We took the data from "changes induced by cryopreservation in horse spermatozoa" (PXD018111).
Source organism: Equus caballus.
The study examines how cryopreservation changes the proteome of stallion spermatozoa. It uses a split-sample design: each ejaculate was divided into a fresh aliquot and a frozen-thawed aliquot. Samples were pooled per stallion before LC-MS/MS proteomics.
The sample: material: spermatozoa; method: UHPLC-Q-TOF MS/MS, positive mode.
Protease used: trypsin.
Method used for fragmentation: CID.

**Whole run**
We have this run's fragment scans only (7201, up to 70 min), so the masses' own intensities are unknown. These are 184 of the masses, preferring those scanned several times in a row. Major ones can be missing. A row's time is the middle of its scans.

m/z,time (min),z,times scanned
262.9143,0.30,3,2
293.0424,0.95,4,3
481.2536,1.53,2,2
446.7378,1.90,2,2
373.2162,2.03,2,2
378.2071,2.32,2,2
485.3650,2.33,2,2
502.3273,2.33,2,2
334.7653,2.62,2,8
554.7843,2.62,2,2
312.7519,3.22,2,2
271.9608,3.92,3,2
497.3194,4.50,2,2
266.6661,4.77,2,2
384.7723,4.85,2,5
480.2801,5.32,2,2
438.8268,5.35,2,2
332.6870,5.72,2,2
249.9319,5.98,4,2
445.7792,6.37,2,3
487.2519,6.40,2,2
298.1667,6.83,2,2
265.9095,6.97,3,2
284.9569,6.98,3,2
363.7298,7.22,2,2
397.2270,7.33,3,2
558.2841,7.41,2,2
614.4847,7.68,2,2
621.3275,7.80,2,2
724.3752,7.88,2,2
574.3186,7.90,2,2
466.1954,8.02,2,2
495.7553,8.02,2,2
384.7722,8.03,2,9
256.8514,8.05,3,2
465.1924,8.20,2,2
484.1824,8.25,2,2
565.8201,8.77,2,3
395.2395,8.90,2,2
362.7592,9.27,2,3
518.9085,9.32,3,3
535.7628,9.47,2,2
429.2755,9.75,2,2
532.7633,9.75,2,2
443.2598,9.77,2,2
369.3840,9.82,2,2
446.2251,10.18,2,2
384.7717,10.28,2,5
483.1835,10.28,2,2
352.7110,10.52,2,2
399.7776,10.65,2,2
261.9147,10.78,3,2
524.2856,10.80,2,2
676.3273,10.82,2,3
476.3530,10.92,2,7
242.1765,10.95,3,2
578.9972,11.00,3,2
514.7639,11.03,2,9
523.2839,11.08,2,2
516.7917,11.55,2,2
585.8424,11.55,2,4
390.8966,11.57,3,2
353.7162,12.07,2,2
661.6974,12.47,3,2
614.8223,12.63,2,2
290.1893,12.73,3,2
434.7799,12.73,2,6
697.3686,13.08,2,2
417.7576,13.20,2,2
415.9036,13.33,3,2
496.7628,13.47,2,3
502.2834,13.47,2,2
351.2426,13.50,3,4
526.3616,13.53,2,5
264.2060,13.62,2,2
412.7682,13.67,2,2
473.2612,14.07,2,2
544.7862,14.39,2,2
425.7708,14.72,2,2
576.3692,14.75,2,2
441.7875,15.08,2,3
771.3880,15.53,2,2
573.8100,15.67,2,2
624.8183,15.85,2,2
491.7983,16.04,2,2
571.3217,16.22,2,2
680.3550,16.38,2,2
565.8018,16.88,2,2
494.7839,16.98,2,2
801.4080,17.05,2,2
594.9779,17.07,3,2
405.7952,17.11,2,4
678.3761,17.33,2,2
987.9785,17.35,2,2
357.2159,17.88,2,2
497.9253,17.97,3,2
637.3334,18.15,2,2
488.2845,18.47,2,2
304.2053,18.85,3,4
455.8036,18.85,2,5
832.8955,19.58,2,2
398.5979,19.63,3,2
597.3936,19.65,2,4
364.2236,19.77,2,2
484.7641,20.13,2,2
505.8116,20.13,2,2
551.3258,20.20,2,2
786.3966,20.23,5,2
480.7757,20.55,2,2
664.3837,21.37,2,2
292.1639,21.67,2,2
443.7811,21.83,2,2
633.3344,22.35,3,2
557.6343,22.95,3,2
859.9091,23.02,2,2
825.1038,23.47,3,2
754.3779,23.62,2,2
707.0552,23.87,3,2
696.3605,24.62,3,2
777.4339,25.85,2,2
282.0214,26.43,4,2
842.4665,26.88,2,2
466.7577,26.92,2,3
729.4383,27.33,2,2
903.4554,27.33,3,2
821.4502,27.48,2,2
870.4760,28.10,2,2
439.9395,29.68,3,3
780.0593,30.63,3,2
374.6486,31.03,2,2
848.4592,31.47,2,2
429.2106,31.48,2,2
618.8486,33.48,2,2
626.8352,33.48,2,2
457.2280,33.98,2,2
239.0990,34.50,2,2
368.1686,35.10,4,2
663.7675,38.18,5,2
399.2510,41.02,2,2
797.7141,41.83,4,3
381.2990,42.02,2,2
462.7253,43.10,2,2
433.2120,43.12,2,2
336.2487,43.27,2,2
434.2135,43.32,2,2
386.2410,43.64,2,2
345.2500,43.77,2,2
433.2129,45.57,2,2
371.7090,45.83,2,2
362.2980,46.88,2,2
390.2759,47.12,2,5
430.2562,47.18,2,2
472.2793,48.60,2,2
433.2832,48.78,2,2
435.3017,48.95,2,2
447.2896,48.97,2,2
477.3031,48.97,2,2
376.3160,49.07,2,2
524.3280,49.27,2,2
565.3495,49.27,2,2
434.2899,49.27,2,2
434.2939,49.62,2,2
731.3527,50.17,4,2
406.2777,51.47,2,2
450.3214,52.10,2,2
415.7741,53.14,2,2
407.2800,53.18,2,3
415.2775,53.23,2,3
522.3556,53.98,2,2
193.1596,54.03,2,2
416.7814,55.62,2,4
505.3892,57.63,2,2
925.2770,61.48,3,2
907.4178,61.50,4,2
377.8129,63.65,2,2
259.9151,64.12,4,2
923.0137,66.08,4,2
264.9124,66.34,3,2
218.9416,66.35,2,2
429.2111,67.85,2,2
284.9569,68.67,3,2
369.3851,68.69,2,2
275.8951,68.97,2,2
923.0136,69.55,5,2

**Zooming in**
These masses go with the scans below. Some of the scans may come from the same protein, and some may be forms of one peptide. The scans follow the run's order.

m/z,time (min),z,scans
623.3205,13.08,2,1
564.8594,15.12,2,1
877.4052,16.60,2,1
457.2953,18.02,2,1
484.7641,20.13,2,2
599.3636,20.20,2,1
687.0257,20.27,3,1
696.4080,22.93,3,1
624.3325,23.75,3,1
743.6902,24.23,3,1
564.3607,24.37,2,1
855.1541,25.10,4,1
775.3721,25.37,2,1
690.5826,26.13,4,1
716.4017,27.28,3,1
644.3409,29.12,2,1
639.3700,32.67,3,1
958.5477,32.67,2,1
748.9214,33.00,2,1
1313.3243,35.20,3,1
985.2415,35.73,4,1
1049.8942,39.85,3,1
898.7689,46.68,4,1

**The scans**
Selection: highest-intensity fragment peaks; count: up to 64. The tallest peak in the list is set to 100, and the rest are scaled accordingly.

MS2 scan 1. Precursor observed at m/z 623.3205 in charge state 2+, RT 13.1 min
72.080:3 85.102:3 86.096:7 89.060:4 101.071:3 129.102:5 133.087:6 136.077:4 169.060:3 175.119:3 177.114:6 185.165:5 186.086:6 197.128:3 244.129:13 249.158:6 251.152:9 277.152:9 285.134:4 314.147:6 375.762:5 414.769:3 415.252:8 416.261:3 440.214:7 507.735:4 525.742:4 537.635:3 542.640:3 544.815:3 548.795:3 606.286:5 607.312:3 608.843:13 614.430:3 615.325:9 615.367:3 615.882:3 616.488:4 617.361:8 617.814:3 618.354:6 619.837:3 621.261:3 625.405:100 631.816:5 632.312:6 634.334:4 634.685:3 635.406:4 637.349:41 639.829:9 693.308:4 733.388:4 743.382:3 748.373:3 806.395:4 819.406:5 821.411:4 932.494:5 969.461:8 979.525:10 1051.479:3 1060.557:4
Best candidate: GQQLANSMLQR [very likely]
Source protein: Chromosome 10 open reading frame 62 (C10orf62, A0A9L0R3V8)
Peaks accounted for: 175.12 = y1 | 416.26 = y3 | 634.33 = y5 | 748.37 = y6 | 819.41 = y7 | 932.49 = y8 | 1060.56 = y9 | 186.09 = b2 | 314.15 = b3 | 169.06 = b2-17 | 86.10 = imm L/I | 101.07 = imm Q

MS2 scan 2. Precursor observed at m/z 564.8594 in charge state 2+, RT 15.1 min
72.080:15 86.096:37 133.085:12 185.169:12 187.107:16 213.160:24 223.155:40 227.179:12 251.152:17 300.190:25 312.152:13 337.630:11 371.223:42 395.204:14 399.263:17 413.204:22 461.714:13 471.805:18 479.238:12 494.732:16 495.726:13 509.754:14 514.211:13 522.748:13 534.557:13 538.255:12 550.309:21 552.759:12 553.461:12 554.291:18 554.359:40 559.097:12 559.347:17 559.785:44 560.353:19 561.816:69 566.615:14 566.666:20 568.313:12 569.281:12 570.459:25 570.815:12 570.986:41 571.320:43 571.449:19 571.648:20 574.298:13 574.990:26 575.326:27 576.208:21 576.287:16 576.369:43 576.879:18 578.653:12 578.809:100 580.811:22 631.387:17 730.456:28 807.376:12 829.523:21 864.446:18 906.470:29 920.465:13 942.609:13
Best candidate: SVLVVAGSLKR [near certain]
Source protein: Dynein axonemal heavy chain 17 (DNAH17, A0A9L0RG33)
Peaks accounted for: 560.35 = y5 | 631.39 = y6 | 730.46 = y7 | 829.52 = y8 | 942.61 = y9 | 471.81 = y9^2 | 187.11 = b2 | 300.19 = b3 | 399.26 = b4 | 72.08 = imm V | 86.10 = imm L/I

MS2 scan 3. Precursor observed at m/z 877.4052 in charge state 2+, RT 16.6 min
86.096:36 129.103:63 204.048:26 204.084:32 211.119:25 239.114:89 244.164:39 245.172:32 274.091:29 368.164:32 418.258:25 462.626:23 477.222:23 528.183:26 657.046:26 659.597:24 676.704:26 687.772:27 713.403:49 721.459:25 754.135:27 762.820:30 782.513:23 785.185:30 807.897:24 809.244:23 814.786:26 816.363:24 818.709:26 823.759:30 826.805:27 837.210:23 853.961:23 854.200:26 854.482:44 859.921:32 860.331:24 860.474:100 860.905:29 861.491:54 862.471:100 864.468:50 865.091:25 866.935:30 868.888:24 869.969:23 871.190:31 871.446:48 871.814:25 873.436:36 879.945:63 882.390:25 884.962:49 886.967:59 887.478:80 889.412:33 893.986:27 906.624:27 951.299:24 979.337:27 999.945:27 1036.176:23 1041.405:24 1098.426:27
Best candidate: THEC(cam)PMVADPC(cam)VLPK [very likely]
Source protein: Sperm acrosome developmental regulator (TSC22D4, A0A3Q2GUM4)
Peaks accounted for: 244.16 = y2 | 713.40 = y6 | 239.11 = b2 | 368.16 = b3 | 528.18 = b4 | 1041.41 = b9 | 129.10 = y1-18 | 211.12 = a2 | 868.89 = prec-17^2 | 86.10 = imm L/I

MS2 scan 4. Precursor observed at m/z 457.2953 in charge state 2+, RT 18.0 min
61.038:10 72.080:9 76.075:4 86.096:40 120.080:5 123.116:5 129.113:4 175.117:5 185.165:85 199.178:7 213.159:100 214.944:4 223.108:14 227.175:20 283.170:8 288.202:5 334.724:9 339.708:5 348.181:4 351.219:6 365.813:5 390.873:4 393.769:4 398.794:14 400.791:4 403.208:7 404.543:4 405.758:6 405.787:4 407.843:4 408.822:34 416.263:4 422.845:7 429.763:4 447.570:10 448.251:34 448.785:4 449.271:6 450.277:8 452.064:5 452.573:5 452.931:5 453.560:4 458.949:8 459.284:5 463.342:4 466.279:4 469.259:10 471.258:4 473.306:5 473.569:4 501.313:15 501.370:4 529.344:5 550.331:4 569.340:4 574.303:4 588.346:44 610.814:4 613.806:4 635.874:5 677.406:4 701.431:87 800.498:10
Best candidate: LVISNVIR [near certain]
Source protein: L-lactate dehydrogenase (LDHAL6B, A0A9L0SXS2)
Peaks accounted for: 175.12 = y1 | 288.20 = y2 | 501.31 = y4 | 588.35 = y5 | 701.43 = y6 | 351.22 = y6^2 | 800.50 = y7 | 213.16 = b2 | 185.17 = a2 | 448.79 = prec-17^2 | 72.08 = imm V | 86.10 = imm L/I | 129.11 = imm R

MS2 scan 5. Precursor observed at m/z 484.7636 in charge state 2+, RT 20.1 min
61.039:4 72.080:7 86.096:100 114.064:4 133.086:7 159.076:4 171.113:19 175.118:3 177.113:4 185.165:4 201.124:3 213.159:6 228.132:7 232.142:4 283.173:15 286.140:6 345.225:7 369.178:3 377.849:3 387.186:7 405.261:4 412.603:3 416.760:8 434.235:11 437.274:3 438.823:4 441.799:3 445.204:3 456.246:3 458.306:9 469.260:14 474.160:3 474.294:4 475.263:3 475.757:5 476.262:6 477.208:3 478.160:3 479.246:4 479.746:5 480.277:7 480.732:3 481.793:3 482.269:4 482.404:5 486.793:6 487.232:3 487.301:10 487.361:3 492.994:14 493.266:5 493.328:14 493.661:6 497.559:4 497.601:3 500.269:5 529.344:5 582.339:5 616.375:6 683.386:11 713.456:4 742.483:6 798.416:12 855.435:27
Best candidate: IGDTIFFR [near certain]
Source protein: NADH-cytochrome b5 reductase (CYB5R2, A0A9L0TM57)
Peaks accounted for: 175.12 = y1 | 469.26 = y3 | 582.34 = y4 | 683.39 = y5 | 798.42 = y6 | 855.44 = y7 | 171.11 = b2 | 286.14 = b3 | 387.19 = b4 | 500.27 = b5 | 369.18 = b4-18 | 475.76 = prec-18^2 | 86.10 = imm L/I

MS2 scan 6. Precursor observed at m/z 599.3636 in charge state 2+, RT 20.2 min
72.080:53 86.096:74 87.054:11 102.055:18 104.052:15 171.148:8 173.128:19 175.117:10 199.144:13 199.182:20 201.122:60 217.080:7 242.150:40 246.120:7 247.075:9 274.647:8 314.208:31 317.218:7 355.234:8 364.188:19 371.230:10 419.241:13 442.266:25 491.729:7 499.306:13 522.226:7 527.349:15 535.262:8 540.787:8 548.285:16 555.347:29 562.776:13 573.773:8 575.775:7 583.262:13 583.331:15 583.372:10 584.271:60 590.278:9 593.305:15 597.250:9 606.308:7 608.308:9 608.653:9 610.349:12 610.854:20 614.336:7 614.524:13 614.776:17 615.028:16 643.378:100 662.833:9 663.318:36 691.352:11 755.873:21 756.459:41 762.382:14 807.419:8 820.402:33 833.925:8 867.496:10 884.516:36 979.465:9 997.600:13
Best candidate: SLLQLPQTAVK [near certain]
Source protein: Sperm acrosome developmental regulator (TSC22D4, A0A3Q2GUM4)
Peaks accounted for: 317.22 = y3 | 643.38 = y6 | 756.46 = y7 | 884.52 = y8 | 997.60 = y9 | 499.31 = y9^2 | 201.12 = b2 | 314.21 = b3 | 442.27 = b4 | 555.35 = b5 | 867.50 = y8-17 | 173.13 = a2 | 242.15 = int(LQ) | 355.23 = int(LLQ) | 72.08 = imm V | 86.10 = imm L/I

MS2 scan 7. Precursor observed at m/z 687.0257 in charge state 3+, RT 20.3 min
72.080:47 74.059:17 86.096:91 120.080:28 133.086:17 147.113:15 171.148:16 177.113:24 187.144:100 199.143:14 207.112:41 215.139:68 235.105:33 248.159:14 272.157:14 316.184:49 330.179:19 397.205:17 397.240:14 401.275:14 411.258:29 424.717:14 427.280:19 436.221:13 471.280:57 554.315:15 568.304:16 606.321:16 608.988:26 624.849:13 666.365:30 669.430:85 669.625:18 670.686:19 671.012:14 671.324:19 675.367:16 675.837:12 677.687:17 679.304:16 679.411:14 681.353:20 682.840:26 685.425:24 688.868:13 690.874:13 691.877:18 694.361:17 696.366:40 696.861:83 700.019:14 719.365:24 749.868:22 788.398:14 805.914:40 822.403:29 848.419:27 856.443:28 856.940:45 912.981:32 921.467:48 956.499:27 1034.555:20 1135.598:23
Best candidate: FSLTLNTNHGHILVDYSK [very likely]
Source protein: Glucose-6-phosphate isomerase (GPI, A0A9L0SXU9)
Peaks accounted for: 147.11 = y1 | 74.06 = y1^2 | 397.21 = y3 | 805.91 = y14^2 | 856.44 = y15^2 | 912.98 = y16^2 | 608.99 = y16^3 | 956.50 = y17^2 | 235.11 = b2 | 330.18 = b3-18 | 207.11 = a2 | 681.35 = prec-17^3 | 72.08 = imm V | 86.10 = imm L/I | 120.08 = imm F | 856.94 = y15^2 isotope

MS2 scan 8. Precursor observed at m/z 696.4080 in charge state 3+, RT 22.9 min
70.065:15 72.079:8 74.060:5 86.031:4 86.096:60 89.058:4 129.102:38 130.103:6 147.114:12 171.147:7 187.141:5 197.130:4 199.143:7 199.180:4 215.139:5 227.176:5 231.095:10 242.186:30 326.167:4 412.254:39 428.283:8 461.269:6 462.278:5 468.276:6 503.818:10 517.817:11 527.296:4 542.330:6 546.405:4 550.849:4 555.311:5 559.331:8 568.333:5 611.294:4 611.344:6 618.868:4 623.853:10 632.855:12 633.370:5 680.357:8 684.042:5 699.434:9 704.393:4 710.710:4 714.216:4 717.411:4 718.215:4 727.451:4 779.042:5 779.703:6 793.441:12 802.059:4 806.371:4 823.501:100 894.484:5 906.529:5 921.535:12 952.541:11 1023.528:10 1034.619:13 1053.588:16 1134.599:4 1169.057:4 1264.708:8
Best candidate: LKPSEGPVLITEPALNPLAK [very likely]
Source protein: Actin related protein T3 (ACTRT3, A0A3Q2HJJ5)
Peaks accounted for: 147.11 = y1 | 74.06 = y1^2 | 428.28 = y4 | 542.33 = y5 | 823.50 = y8 | 412.25 = y8^2 | 952.54 = y9 | 1053.59 = y10 | 527.30 = y10^2 | 242.19 = b2 | 555.31 = b5 | 921.54 = b9 | 461.27 = b9^2 | 1034.62 = b10 | 517.82 = b10^2 | 568.33 = b11^2 | 1264.71 = b12 | 632.86 = b12^2 | 129.10 = y1-18 | 559.33 = b11-18^2 | 623.85 = b12-18^2 | 197.13 = int(PV) | 199.18 = int(LI-28) | 215.14 = int(IT) | 227.18 = int(LI) | 231.10 = int(TE) | 70.07 = imm P | 72.08 = imm V | 86.10 = imm L/I | 130.10 = y1-18 isotope

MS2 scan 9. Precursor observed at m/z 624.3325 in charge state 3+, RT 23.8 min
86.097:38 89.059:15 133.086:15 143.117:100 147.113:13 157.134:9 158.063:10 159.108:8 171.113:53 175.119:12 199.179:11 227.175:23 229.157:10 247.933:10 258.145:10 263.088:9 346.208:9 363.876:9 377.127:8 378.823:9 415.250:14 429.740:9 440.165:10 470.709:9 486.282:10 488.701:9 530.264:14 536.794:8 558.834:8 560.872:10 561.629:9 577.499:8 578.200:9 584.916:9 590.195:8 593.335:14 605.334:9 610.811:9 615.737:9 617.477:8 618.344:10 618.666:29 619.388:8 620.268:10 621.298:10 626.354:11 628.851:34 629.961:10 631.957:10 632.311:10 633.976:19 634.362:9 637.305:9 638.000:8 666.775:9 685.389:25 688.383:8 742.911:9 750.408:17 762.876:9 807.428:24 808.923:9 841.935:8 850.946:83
Best candidate: GLSDELALVDLDEGRLR [near certain]
Source protein: L-lactate dehydrogenase (LDHAL6B, A0A9L0SXS2)
Peaks accounted for: 175.12 = y1 | 429.74 = y7^2 | 536.79 = y9^2 | 593.34 = y10^2 | 628.85 = y11^2 | 685.39 = y12^2 | 807.43 = y14^2 | 850.95 = y15^2 | 171.11 = b2 | 258.15 = b3 | 841.94 = y15-18^2 | 143.12 = a2 | 86.10 = imm L/I

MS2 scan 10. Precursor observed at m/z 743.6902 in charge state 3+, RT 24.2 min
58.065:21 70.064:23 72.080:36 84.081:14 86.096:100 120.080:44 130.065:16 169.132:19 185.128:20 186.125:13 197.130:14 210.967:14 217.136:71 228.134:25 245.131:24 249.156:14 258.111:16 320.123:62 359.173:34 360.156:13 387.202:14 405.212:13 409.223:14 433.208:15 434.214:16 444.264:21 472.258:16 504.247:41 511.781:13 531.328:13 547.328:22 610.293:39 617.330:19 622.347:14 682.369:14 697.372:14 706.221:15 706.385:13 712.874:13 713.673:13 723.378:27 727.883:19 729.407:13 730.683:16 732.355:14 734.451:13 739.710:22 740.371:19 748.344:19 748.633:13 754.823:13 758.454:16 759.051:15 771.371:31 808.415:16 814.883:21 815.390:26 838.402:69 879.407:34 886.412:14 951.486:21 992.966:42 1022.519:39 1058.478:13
Best candidate: LMNLESPGIDKMC(cam)FSSIMR [very likely]
Source protein: Actin related protein T3 (ACTRT3, A0A3Q2HJJ5)
Peaks accounted for: 740.37 = y6 | 771.37 = y13^2 | 814.88 = y14^2 | 879.41 = y15^2 | 992.97 = y17^2 | 1058.48 = y18^2 | 245.13 = b2 | 359.17 = b3 | 472.26 = b4 | 217.14 = a2 | 444.26 = a4 | 70.06 = imm P | 84.08 = imm K-17 | 86.10 = imm L/I | 120.08 = imm F | 815.39 = y14^2 isotope

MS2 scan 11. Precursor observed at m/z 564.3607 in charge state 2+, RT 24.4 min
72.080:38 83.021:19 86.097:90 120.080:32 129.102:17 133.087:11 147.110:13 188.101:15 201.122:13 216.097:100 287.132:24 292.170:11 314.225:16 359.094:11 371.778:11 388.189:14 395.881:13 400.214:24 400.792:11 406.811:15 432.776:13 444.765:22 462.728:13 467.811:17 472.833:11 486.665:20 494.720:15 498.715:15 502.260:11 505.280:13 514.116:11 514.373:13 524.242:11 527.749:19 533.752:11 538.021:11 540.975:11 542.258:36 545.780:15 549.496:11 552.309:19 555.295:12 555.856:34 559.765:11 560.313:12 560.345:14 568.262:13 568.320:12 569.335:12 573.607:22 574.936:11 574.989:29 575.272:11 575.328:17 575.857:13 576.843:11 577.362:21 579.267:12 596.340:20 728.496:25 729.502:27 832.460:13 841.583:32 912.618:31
Best candidate: NTALTIILIR [very likely]
Source protein: Solute carrier family 9 member B1 (SLC9B1, F6SVC3)
Peaks accounted for: 514.37 = y4 | 314.23 = y5^2 | 728.50 = y6 | 841.58 = y7 | 912.62 = y8 | 216.10 = b2 | 287.13 = b3 | 400.21 = b4 | 596.34 = b6-18 | 188.10 = a2 | 555.86 = prec-17^2 | 86.10 = imm L/I

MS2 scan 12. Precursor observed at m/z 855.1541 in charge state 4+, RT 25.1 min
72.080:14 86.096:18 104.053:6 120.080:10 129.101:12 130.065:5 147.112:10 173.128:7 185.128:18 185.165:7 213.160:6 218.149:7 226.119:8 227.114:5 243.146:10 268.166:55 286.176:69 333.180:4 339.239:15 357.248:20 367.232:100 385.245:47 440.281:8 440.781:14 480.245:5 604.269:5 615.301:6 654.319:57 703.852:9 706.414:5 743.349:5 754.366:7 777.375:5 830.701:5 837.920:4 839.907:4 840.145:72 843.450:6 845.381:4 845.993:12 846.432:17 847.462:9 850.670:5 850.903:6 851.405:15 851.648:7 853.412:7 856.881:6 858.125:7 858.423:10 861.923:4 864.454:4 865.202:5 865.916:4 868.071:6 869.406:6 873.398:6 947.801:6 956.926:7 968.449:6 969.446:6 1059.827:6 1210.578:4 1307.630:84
Best candidate: NKMNGTLTAVESFLTVHSGPEGMC(cam)IHDGTWK [toss-up]
Source protein: Saccharopine dehydrogenase-like oxidoreductase (SCCPDH, F6VHF2), if the peptide is right
Peaks accounted for: 147.11 = y1 | 743.35 = y6 | 604.27 = y16^3 | 853.41 = y23^3 | 243.15 = b2 | 129.10 = y1-18 | 226.12 = b2-17 | 615.30 = b12-17^2 | 850.67 = prec-18^4 | 850.90 = prec-17^4 | 72.08 = imm V | 86.10 = imm L/I | 104.05 = imm M | 120.08 = imm F

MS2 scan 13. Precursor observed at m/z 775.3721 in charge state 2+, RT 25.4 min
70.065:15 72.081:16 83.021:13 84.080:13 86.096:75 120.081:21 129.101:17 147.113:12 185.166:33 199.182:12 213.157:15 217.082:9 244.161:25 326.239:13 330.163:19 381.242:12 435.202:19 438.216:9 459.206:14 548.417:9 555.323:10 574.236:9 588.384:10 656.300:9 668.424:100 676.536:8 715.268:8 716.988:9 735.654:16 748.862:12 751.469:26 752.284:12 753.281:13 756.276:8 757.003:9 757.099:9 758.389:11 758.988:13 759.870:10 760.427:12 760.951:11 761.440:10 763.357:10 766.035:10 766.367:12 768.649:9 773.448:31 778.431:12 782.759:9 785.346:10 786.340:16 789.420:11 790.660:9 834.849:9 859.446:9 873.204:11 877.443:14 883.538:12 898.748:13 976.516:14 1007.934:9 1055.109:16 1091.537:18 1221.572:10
Best candidate: TDLEDVTDLIEMR [near certain]
Source protein: Dynein axonemal heavy chain 17 (DNAH17, A0A9L0RG33)
Peaks accounted for: 435.20 = y3 | 877.44 = y7 | 976.52 = y8 | 1091.54 = y9 | 217.08 = b2 | 330.16 = b3 | 459.21 = b4 | 574.24 = b5 | 758.39 = y6-18 | 766.37 = prec-18^2 | 72.08 = imm V | 86.10 = imm L/I

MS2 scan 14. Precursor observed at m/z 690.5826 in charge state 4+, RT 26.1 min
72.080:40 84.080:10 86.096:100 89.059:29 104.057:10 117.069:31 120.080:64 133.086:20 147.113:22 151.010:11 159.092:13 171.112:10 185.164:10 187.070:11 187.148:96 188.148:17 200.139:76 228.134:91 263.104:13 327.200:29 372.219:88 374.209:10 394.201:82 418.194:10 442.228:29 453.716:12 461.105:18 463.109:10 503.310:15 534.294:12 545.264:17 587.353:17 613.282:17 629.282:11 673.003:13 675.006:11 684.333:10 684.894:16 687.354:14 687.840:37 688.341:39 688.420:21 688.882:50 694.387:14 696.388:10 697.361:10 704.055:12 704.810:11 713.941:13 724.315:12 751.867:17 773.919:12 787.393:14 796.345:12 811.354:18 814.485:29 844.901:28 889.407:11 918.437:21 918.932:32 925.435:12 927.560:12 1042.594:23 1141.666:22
Best candidate: GQHIC(cam)GASLFDAQWVISAAHC(cam)FQR [very likely]
Source protein: tryptase (LOC100067932, F6UD89)
Peaks accounted for: 889.41 = y7 | 545.26 = y9^2 | 687.84 = y11^2 | 751.87 = y12^2 | 787.39 = y13^2 | 844.90 = y14^2 | 918.44 = y15^2 | 724.32 = b7 | 811.35 = b8 | 629.28 = b12^2 | 453.72 = b9-18^2 | 72.08 = imm V | 86.10 = imm L/I | 120.08 = imm F | 159.09 = imm W | 688.34 = y11^2 isotope | 918.93 = y15^2 isotope

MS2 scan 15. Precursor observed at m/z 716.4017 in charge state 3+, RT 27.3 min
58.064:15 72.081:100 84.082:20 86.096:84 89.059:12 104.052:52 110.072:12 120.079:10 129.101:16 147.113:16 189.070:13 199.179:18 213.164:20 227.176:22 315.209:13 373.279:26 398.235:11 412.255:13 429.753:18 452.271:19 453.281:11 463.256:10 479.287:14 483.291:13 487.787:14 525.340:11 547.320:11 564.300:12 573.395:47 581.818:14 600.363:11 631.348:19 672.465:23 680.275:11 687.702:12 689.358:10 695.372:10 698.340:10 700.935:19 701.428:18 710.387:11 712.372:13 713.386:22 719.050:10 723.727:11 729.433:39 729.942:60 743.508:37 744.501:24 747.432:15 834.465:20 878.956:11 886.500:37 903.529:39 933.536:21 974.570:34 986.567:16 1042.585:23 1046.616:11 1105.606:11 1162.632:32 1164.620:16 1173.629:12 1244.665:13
Best candidate: SKVSVVGTGAVGMAC(cam)AVSILLK [near certain]
Source protein: L-lactate dehydrogenase (LDHAL6B, A0A9L0SXS2)
Peaks accounted for: 147.11 = y1 | 373.28 = y3 | 573.40 = y5 | 672.47 = y6 | 743.51 = y7 | 903.53 = y8 | 452.27 = y8^2 | 974.57 = y9 | 487.79 = y9^2 | 1105.61 = y10 | 1162.63 = y11 | 581.82 = y11^2 | 631.35 = y12^2 | 695.37 = y14^2 | 600.36 = b6 | 886.50 = b10 | 1042.59 = b12 | 1173.63 = b13 | 1244.67 = b14 | 129.10 = y1-18 | 483.29 = b5-18 | 878.96 = b19-18^2 | 710.39 = prec-18^3 | 189.07 = int(GM) | 199.18 = int(IL-28) | 227.18 = int(IL) | 72.08 = imm V | 84.08 = imm K-17 | 86.10 = imm L/I | 104.05 = imm M

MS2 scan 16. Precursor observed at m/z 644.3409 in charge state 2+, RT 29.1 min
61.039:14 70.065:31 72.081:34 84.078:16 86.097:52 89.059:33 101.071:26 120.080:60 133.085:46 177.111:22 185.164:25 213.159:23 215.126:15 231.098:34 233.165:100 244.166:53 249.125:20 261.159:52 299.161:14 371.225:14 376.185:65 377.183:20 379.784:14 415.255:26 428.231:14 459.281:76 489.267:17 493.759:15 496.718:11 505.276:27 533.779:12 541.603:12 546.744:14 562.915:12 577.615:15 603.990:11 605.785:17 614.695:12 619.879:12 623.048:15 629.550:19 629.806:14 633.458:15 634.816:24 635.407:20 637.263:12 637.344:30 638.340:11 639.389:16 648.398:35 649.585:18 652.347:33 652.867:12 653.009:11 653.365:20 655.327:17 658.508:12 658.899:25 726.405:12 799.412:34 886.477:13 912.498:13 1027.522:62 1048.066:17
Best candidate: FIDIFFPNFK [near certain]
Source protein: Thioredoxin domain-containing protein 3 (NME8, F7A1E6)
Peaks accounted for: 505.28 = y4 | 652.35 = y5 | 799.41 = y6 | 912.50 = y7 | 1027.52 = y8 | 261.16 = b2 | 376.19 = b3 | 489.27 = b4 | 233.17 = a2 | 70.07 = imm P | 86.10 = imm L/I | 120.08 = imm F

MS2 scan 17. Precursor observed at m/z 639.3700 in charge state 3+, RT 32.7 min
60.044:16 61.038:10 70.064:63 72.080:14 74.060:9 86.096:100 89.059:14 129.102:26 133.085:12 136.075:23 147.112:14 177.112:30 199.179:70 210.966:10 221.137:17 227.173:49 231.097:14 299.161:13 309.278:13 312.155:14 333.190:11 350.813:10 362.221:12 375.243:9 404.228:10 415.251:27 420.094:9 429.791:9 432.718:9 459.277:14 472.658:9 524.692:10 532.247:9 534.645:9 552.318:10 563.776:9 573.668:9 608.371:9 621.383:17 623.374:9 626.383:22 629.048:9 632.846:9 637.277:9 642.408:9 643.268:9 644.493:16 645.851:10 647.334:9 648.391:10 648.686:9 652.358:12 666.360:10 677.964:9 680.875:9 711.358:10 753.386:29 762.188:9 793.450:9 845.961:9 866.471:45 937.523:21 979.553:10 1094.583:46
Best candidate: LIVVSNPVDILSYVAWK [near certain]
Source protein: L-lactate dehydrogenase (LDHAL6B, A0A9L0SXS2)
Peaks accounted for: 147.11 = y1 | 74.06 = y1^2 | 333.19 = y2 | 404.23 = y3 | 666.36 = y5 | 753.39 = y6 | 866.47 = y7 | 979.55 = y8 | 1094.58 = y9 | 645.85 = y11^2 | 227.17 = b2 | 626.38 = b6 | 937.52 = b9 | 129.10 = y1-18 | 608.37 = b6-18 | 199.18 = a2 | 312.16 = int(PVD) | 60.04 = imm S | 70.06 = imm P | 72.08 = imm V | 86.10 = imm L/I | 136.08 = imm Y

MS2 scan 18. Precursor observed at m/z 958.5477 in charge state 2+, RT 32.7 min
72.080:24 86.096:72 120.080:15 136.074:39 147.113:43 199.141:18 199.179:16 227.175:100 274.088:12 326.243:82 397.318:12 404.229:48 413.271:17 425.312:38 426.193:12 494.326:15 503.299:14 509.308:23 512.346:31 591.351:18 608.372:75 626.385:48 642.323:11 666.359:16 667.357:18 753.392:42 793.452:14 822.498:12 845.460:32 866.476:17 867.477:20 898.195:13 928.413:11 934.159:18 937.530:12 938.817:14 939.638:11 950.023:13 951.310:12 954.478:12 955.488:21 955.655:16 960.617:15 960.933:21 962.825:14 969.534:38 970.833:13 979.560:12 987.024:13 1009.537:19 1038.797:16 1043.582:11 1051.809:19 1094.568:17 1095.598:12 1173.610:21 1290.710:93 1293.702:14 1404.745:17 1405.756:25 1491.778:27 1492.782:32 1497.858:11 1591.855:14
Same neutral mass as scan 17, at another charge and at about the same time. Shared peaks include scan 17's b6, b9, y1, y3, y5, y6, y7 and y8.
Best candidate: LIVVSNPVDILSYVAWK [near certain]
Source protein: L-lactate dehydrogenase (LDHAL6B, A0A9L0SXS2)
Peaks accounted for: 147.11 = y1 | 404.23 = y3 | 503.30 = y4 | 666.36 = y5 | 753.39 = y6 | 866.48 = y7 | 979.56 = y8 | 1290.71 = y11 | 1404.75 = y12 | 1491.78 = y13 | 845.46 = y15^2 | 227.18 = b2 | 326.24 = b3 | 425.31 = b4 | 512.35 = b5 | 626.39 = b6 | 822.50 = b8 | 937.53 = b9 | 494.33 = b5-18 | 608.37 = b6-18 | 199.18 = a2 | 397.32 = a4 | 950.02 = prec-17^2 | 72.08 = imm V | 86.10 = imm L/I | 136.07 = imm Y | 1405.76 = y12 isotope | 1492.78 = y13 isotope

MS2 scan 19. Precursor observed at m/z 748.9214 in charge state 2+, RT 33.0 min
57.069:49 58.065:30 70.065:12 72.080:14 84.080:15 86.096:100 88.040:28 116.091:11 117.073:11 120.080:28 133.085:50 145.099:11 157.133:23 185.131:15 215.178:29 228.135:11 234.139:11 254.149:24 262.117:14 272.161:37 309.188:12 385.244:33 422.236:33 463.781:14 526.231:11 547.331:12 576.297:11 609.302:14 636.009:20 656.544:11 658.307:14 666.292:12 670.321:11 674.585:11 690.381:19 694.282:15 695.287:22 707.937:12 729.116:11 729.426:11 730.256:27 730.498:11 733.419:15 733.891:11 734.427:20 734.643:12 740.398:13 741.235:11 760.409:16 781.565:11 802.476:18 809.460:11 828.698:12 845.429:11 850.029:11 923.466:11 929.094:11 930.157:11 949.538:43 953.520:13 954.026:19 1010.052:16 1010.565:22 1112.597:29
Best candidate: ASLLYFILSDLNK [likely]
Peaks accounted for: 576.30 = y5 | 802.48 = y7 | 949.54 = y8 | 1112.60 = y9 | 272.16 = b3 | 385.24 = b4 | 254.15 = b3-18 | 740.40 = prec-17^2 | 84.08 = imm K-17 | 86.10 = imm L/I | 88.04 = imm D | 120.08 = imm F

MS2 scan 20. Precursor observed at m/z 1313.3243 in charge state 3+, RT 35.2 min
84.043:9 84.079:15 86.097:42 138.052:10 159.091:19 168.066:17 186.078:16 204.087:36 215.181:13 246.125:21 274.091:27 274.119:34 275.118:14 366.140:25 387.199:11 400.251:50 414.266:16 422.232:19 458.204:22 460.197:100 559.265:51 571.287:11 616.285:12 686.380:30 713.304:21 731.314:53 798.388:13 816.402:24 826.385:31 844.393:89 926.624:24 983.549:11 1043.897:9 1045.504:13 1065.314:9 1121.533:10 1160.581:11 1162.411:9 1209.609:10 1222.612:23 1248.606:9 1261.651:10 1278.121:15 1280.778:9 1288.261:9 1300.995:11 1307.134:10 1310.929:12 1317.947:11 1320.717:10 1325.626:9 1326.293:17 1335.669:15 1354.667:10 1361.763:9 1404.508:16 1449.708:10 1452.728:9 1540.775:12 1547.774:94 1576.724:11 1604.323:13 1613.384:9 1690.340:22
Best candidate: SWWVGDIPVSGSLLTDWSQDTMNELHLAIPAEITR [toss-up]
Source protein: IZUMO family member 4 (IZUMO4, F6XSJ6), if the peptide is right
Peaks accounted for: 686.38 = y6 | 1449.71 = y26^2 | 1547.77 = y28^2 | 1604.32 = y29^2 | 1690.34 = y31^2 | 274.12 = b2 | 460.20 = b3 | 559.27 = b4 | 616.29 = b5 | 731.31 = b6 | 844.39 = b7 | 713.30 = b6-18 | 826.39 = b7-18 | 246.13 = a2 | 816.40 = a7 | 458.20 = int(WVGD) | 84.04 = imm E-18 | 86.10 = imm L/I | 159.09 = imm W

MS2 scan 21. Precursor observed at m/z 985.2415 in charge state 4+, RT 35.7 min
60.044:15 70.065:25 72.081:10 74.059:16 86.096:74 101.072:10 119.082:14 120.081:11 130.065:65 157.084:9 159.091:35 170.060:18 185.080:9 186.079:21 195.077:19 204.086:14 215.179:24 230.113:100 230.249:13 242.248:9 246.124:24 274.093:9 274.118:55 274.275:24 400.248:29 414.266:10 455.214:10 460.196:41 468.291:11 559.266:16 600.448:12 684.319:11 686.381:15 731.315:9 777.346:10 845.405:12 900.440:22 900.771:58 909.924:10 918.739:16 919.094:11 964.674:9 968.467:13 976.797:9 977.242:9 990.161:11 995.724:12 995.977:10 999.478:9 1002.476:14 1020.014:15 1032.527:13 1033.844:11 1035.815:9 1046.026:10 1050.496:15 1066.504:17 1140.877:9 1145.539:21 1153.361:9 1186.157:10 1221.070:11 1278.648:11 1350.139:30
Best candidate: SWWVGDIPVSGSLLTDWSQDTMNELHLAIPAEITR [toss-up]
Source protein: IZUMO family member 4 (IZUMO4, F6XSJ6), if the peptide is right
Peaks accounted for: 686.38 = y6 | 1020.01 = y18^2 | 1221.07 = y21^2 | 274.12 = b2 | 460.20 = b3 | 559.27 = b4 | 731.32 = b6 | 60.04 = a1 | 246.12 = a2 | 70.07 = imm P | 72.08 = imm V | 74.06 = imm T | 86.10 = imm L/I | 159.09 = imm W

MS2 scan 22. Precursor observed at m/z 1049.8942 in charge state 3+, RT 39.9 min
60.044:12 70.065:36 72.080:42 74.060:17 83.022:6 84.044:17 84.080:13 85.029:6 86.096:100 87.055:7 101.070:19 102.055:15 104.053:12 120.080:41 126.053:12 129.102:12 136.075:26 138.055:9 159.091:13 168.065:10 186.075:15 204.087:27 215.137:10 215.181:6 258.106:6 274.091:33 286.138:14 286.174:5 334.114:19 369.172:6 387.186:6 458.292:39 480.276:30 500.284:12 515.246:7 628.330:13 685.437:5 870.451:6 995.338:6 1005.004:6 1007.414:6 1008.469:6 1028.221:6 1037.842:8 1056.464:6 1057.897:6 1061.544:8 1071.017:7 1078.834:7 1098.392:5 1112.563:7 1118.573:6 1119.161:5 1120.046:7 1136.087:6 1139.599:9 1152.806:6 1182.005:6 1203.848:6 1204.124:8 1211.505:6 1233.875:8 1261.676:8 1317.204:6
Best candidate: DVATQILEGELFDFDLEVKPMLEVLVGK [very likely]
Source protein: Radial spoke head 3 (RSPH3, F7D4W4)
Peaks accounted for: 74.06 = y1^2 | 1139.60 = y20^2 | 1204.12 = y21^2 | 1317.20 = y23^2 | 286.14 = b3 | 387.19 = b4 | 515.25 = b5 | 628.33 = b6 | 870.45 = b8 | 129.10 = y1-18 | 286.17 = y3-17 | 369.17 = b4-18 | 70.07 = imm P | 72.08 = imm V | 84.04 = imm E-18 | 84.08 = imm K-17 | 86.10 = imm L/I | 101.07 = imm Q | 102.06 = imm E | 104.05 = imm M | 120.08 = imm F

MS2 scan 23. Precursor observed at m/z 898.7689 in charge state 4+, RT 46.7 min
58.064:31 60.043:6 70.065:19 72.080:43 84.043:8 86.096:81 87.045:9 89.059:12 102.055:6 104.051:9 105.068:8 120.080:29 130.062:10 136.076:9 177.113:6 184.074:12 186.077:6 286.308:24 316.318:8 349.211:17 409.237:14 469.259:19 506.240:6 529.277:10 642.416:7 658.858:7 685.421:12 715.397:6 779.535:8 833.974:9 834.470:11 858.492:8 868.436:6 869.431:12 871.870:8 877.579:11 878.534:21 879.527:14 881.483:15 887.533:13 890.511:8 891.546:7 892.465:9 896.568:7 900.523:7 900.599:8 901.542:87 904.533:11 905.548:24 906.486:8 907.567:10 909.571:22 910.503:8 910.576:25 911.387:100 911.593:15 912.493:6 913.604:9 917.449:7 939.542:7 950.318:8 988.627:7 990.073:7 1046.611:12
Best candidate: MFGVSLRDPSLLLAITVIGVTVLLFTLKSMNSR [toss-up]
Source protein: NADH-cytochrome b5 reductase (CYB5R2, A0A9L0TM57), if the peptide is right
Peaks accounted for: 939.54 = y17^2 | 990.07 = y18^2 | 1046.61 = y19^2 | 658.86 = b12^2 | 715.40 = b13^2 | 60.04 = imm S | 70.07 = imm P | 72.08 = imm V | 86.10 = imm L/I | 104.05 = imm M | 120.08 = imm F

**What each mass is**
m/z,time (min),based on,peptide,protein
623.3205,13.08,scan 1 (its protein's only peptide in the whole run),GQQLANSMLQR,C10orf62 (rests on one peptide)
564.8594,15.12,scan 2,SVLVVAGSLKR,DNAH17
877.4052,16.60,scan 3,THEC(cam)PMVADPC(cam)VLPK,TSC22D4
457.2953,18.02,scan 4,LVISNVIR,LDHAL6B
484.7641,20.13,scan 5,IGDTIFFR,CYB5R2
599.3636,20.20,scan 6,SLLQLPQTAVK,TSC22D4
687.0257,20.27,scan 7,FSLTLNTNHGHILVDYSK,GPI
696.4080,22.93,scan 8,LKPSEGPVLITEPALNPLAK,ACTRT3
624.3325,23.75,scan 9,GLSDELALVDLDEGRLR,LDHAL6B
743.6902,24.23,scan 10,LMNLESPGIDKMC(cam)FSSIMR,ACTRT3
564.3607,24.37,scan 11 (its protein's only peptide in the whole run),NTALTIILIR,SLC9B1 (rests on one peptide)
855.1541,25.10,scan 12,NKMNGTLTAVESFLTVHSGPEGMC(cam)IHDGTWK (only a guess),"SCCPDH, if the peptide is right"
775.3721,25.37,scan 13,TDLEDVTDLIEMR,DNAH17
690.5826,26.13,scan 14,GQHIC(cam)GASLFDAQWVISAAHC(cam)FQR,tryptase (F6UD89)
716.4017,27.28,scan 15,SKVSVVGTGAVGMAC(cam)AVSILLK,LDHAL6B
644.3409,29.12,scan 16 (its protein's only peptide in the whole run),FIDIFFPNFK,NME8 (rests on one peptide)
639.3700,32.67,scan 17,LIVVSNPVDILSYVAWK,LDHAL6B
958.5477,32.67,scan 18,LIVVSNPVDILSYVAWK,LDHAL6B
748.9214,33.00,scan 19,ASLLYFILSDLNK (uncertain),-
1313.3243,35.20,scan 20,SWWVGDIPVSGSLLTDWSQDTMNELHLAIPAEITR (uncertain),"IZUMO4, if the peptide is right"
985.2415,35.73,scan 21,SWWVGDIPVSGSLLTDWSQDTMNELHLAIPAEITR (uncertain),"IZUMO4, if the peptide is right"
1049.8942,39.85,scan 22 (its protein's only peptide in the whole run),DVATQILEGELFDFDLEVKPMLEVLVGK,RSPH3 (rests on one peptide)
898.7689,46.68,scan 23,MFGVSLRDPSLLLAITVIGVTVLLFTLKSMNSR (uncertain),"CYB5R2, if the peptide is right"

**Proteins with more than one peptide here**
- Scans 2 and 13: 2 peptides of Dynein axonemal heavy chain 17 (DNAH17, A0A9L0RG33). These scans cover residues 952-964 and 2016-2026 of its 4452 residues.
- Scans 3 and 6: 2 peptides of Sperm acrosome developmental regulator (TSC22D4, A0A3Q2GUM4). These scans cover residues 67-81 and 96-106 of its 204 residues.
- Scans 4, 9, 15, 17 and 18: 4 peptides of L-lactate dehydrogenase (LDHAL6B, A0A9L0SXS2). These scans cover residues 62-100, 160-167 and 174-190 of its 351 residues.
- Scans 8 and 10: 2 peptides of Actin related protein T3 (ACTRT3, A0A3Q2HJJ5). These scans cover residues 95-114 and 263-281 of its 372 residues.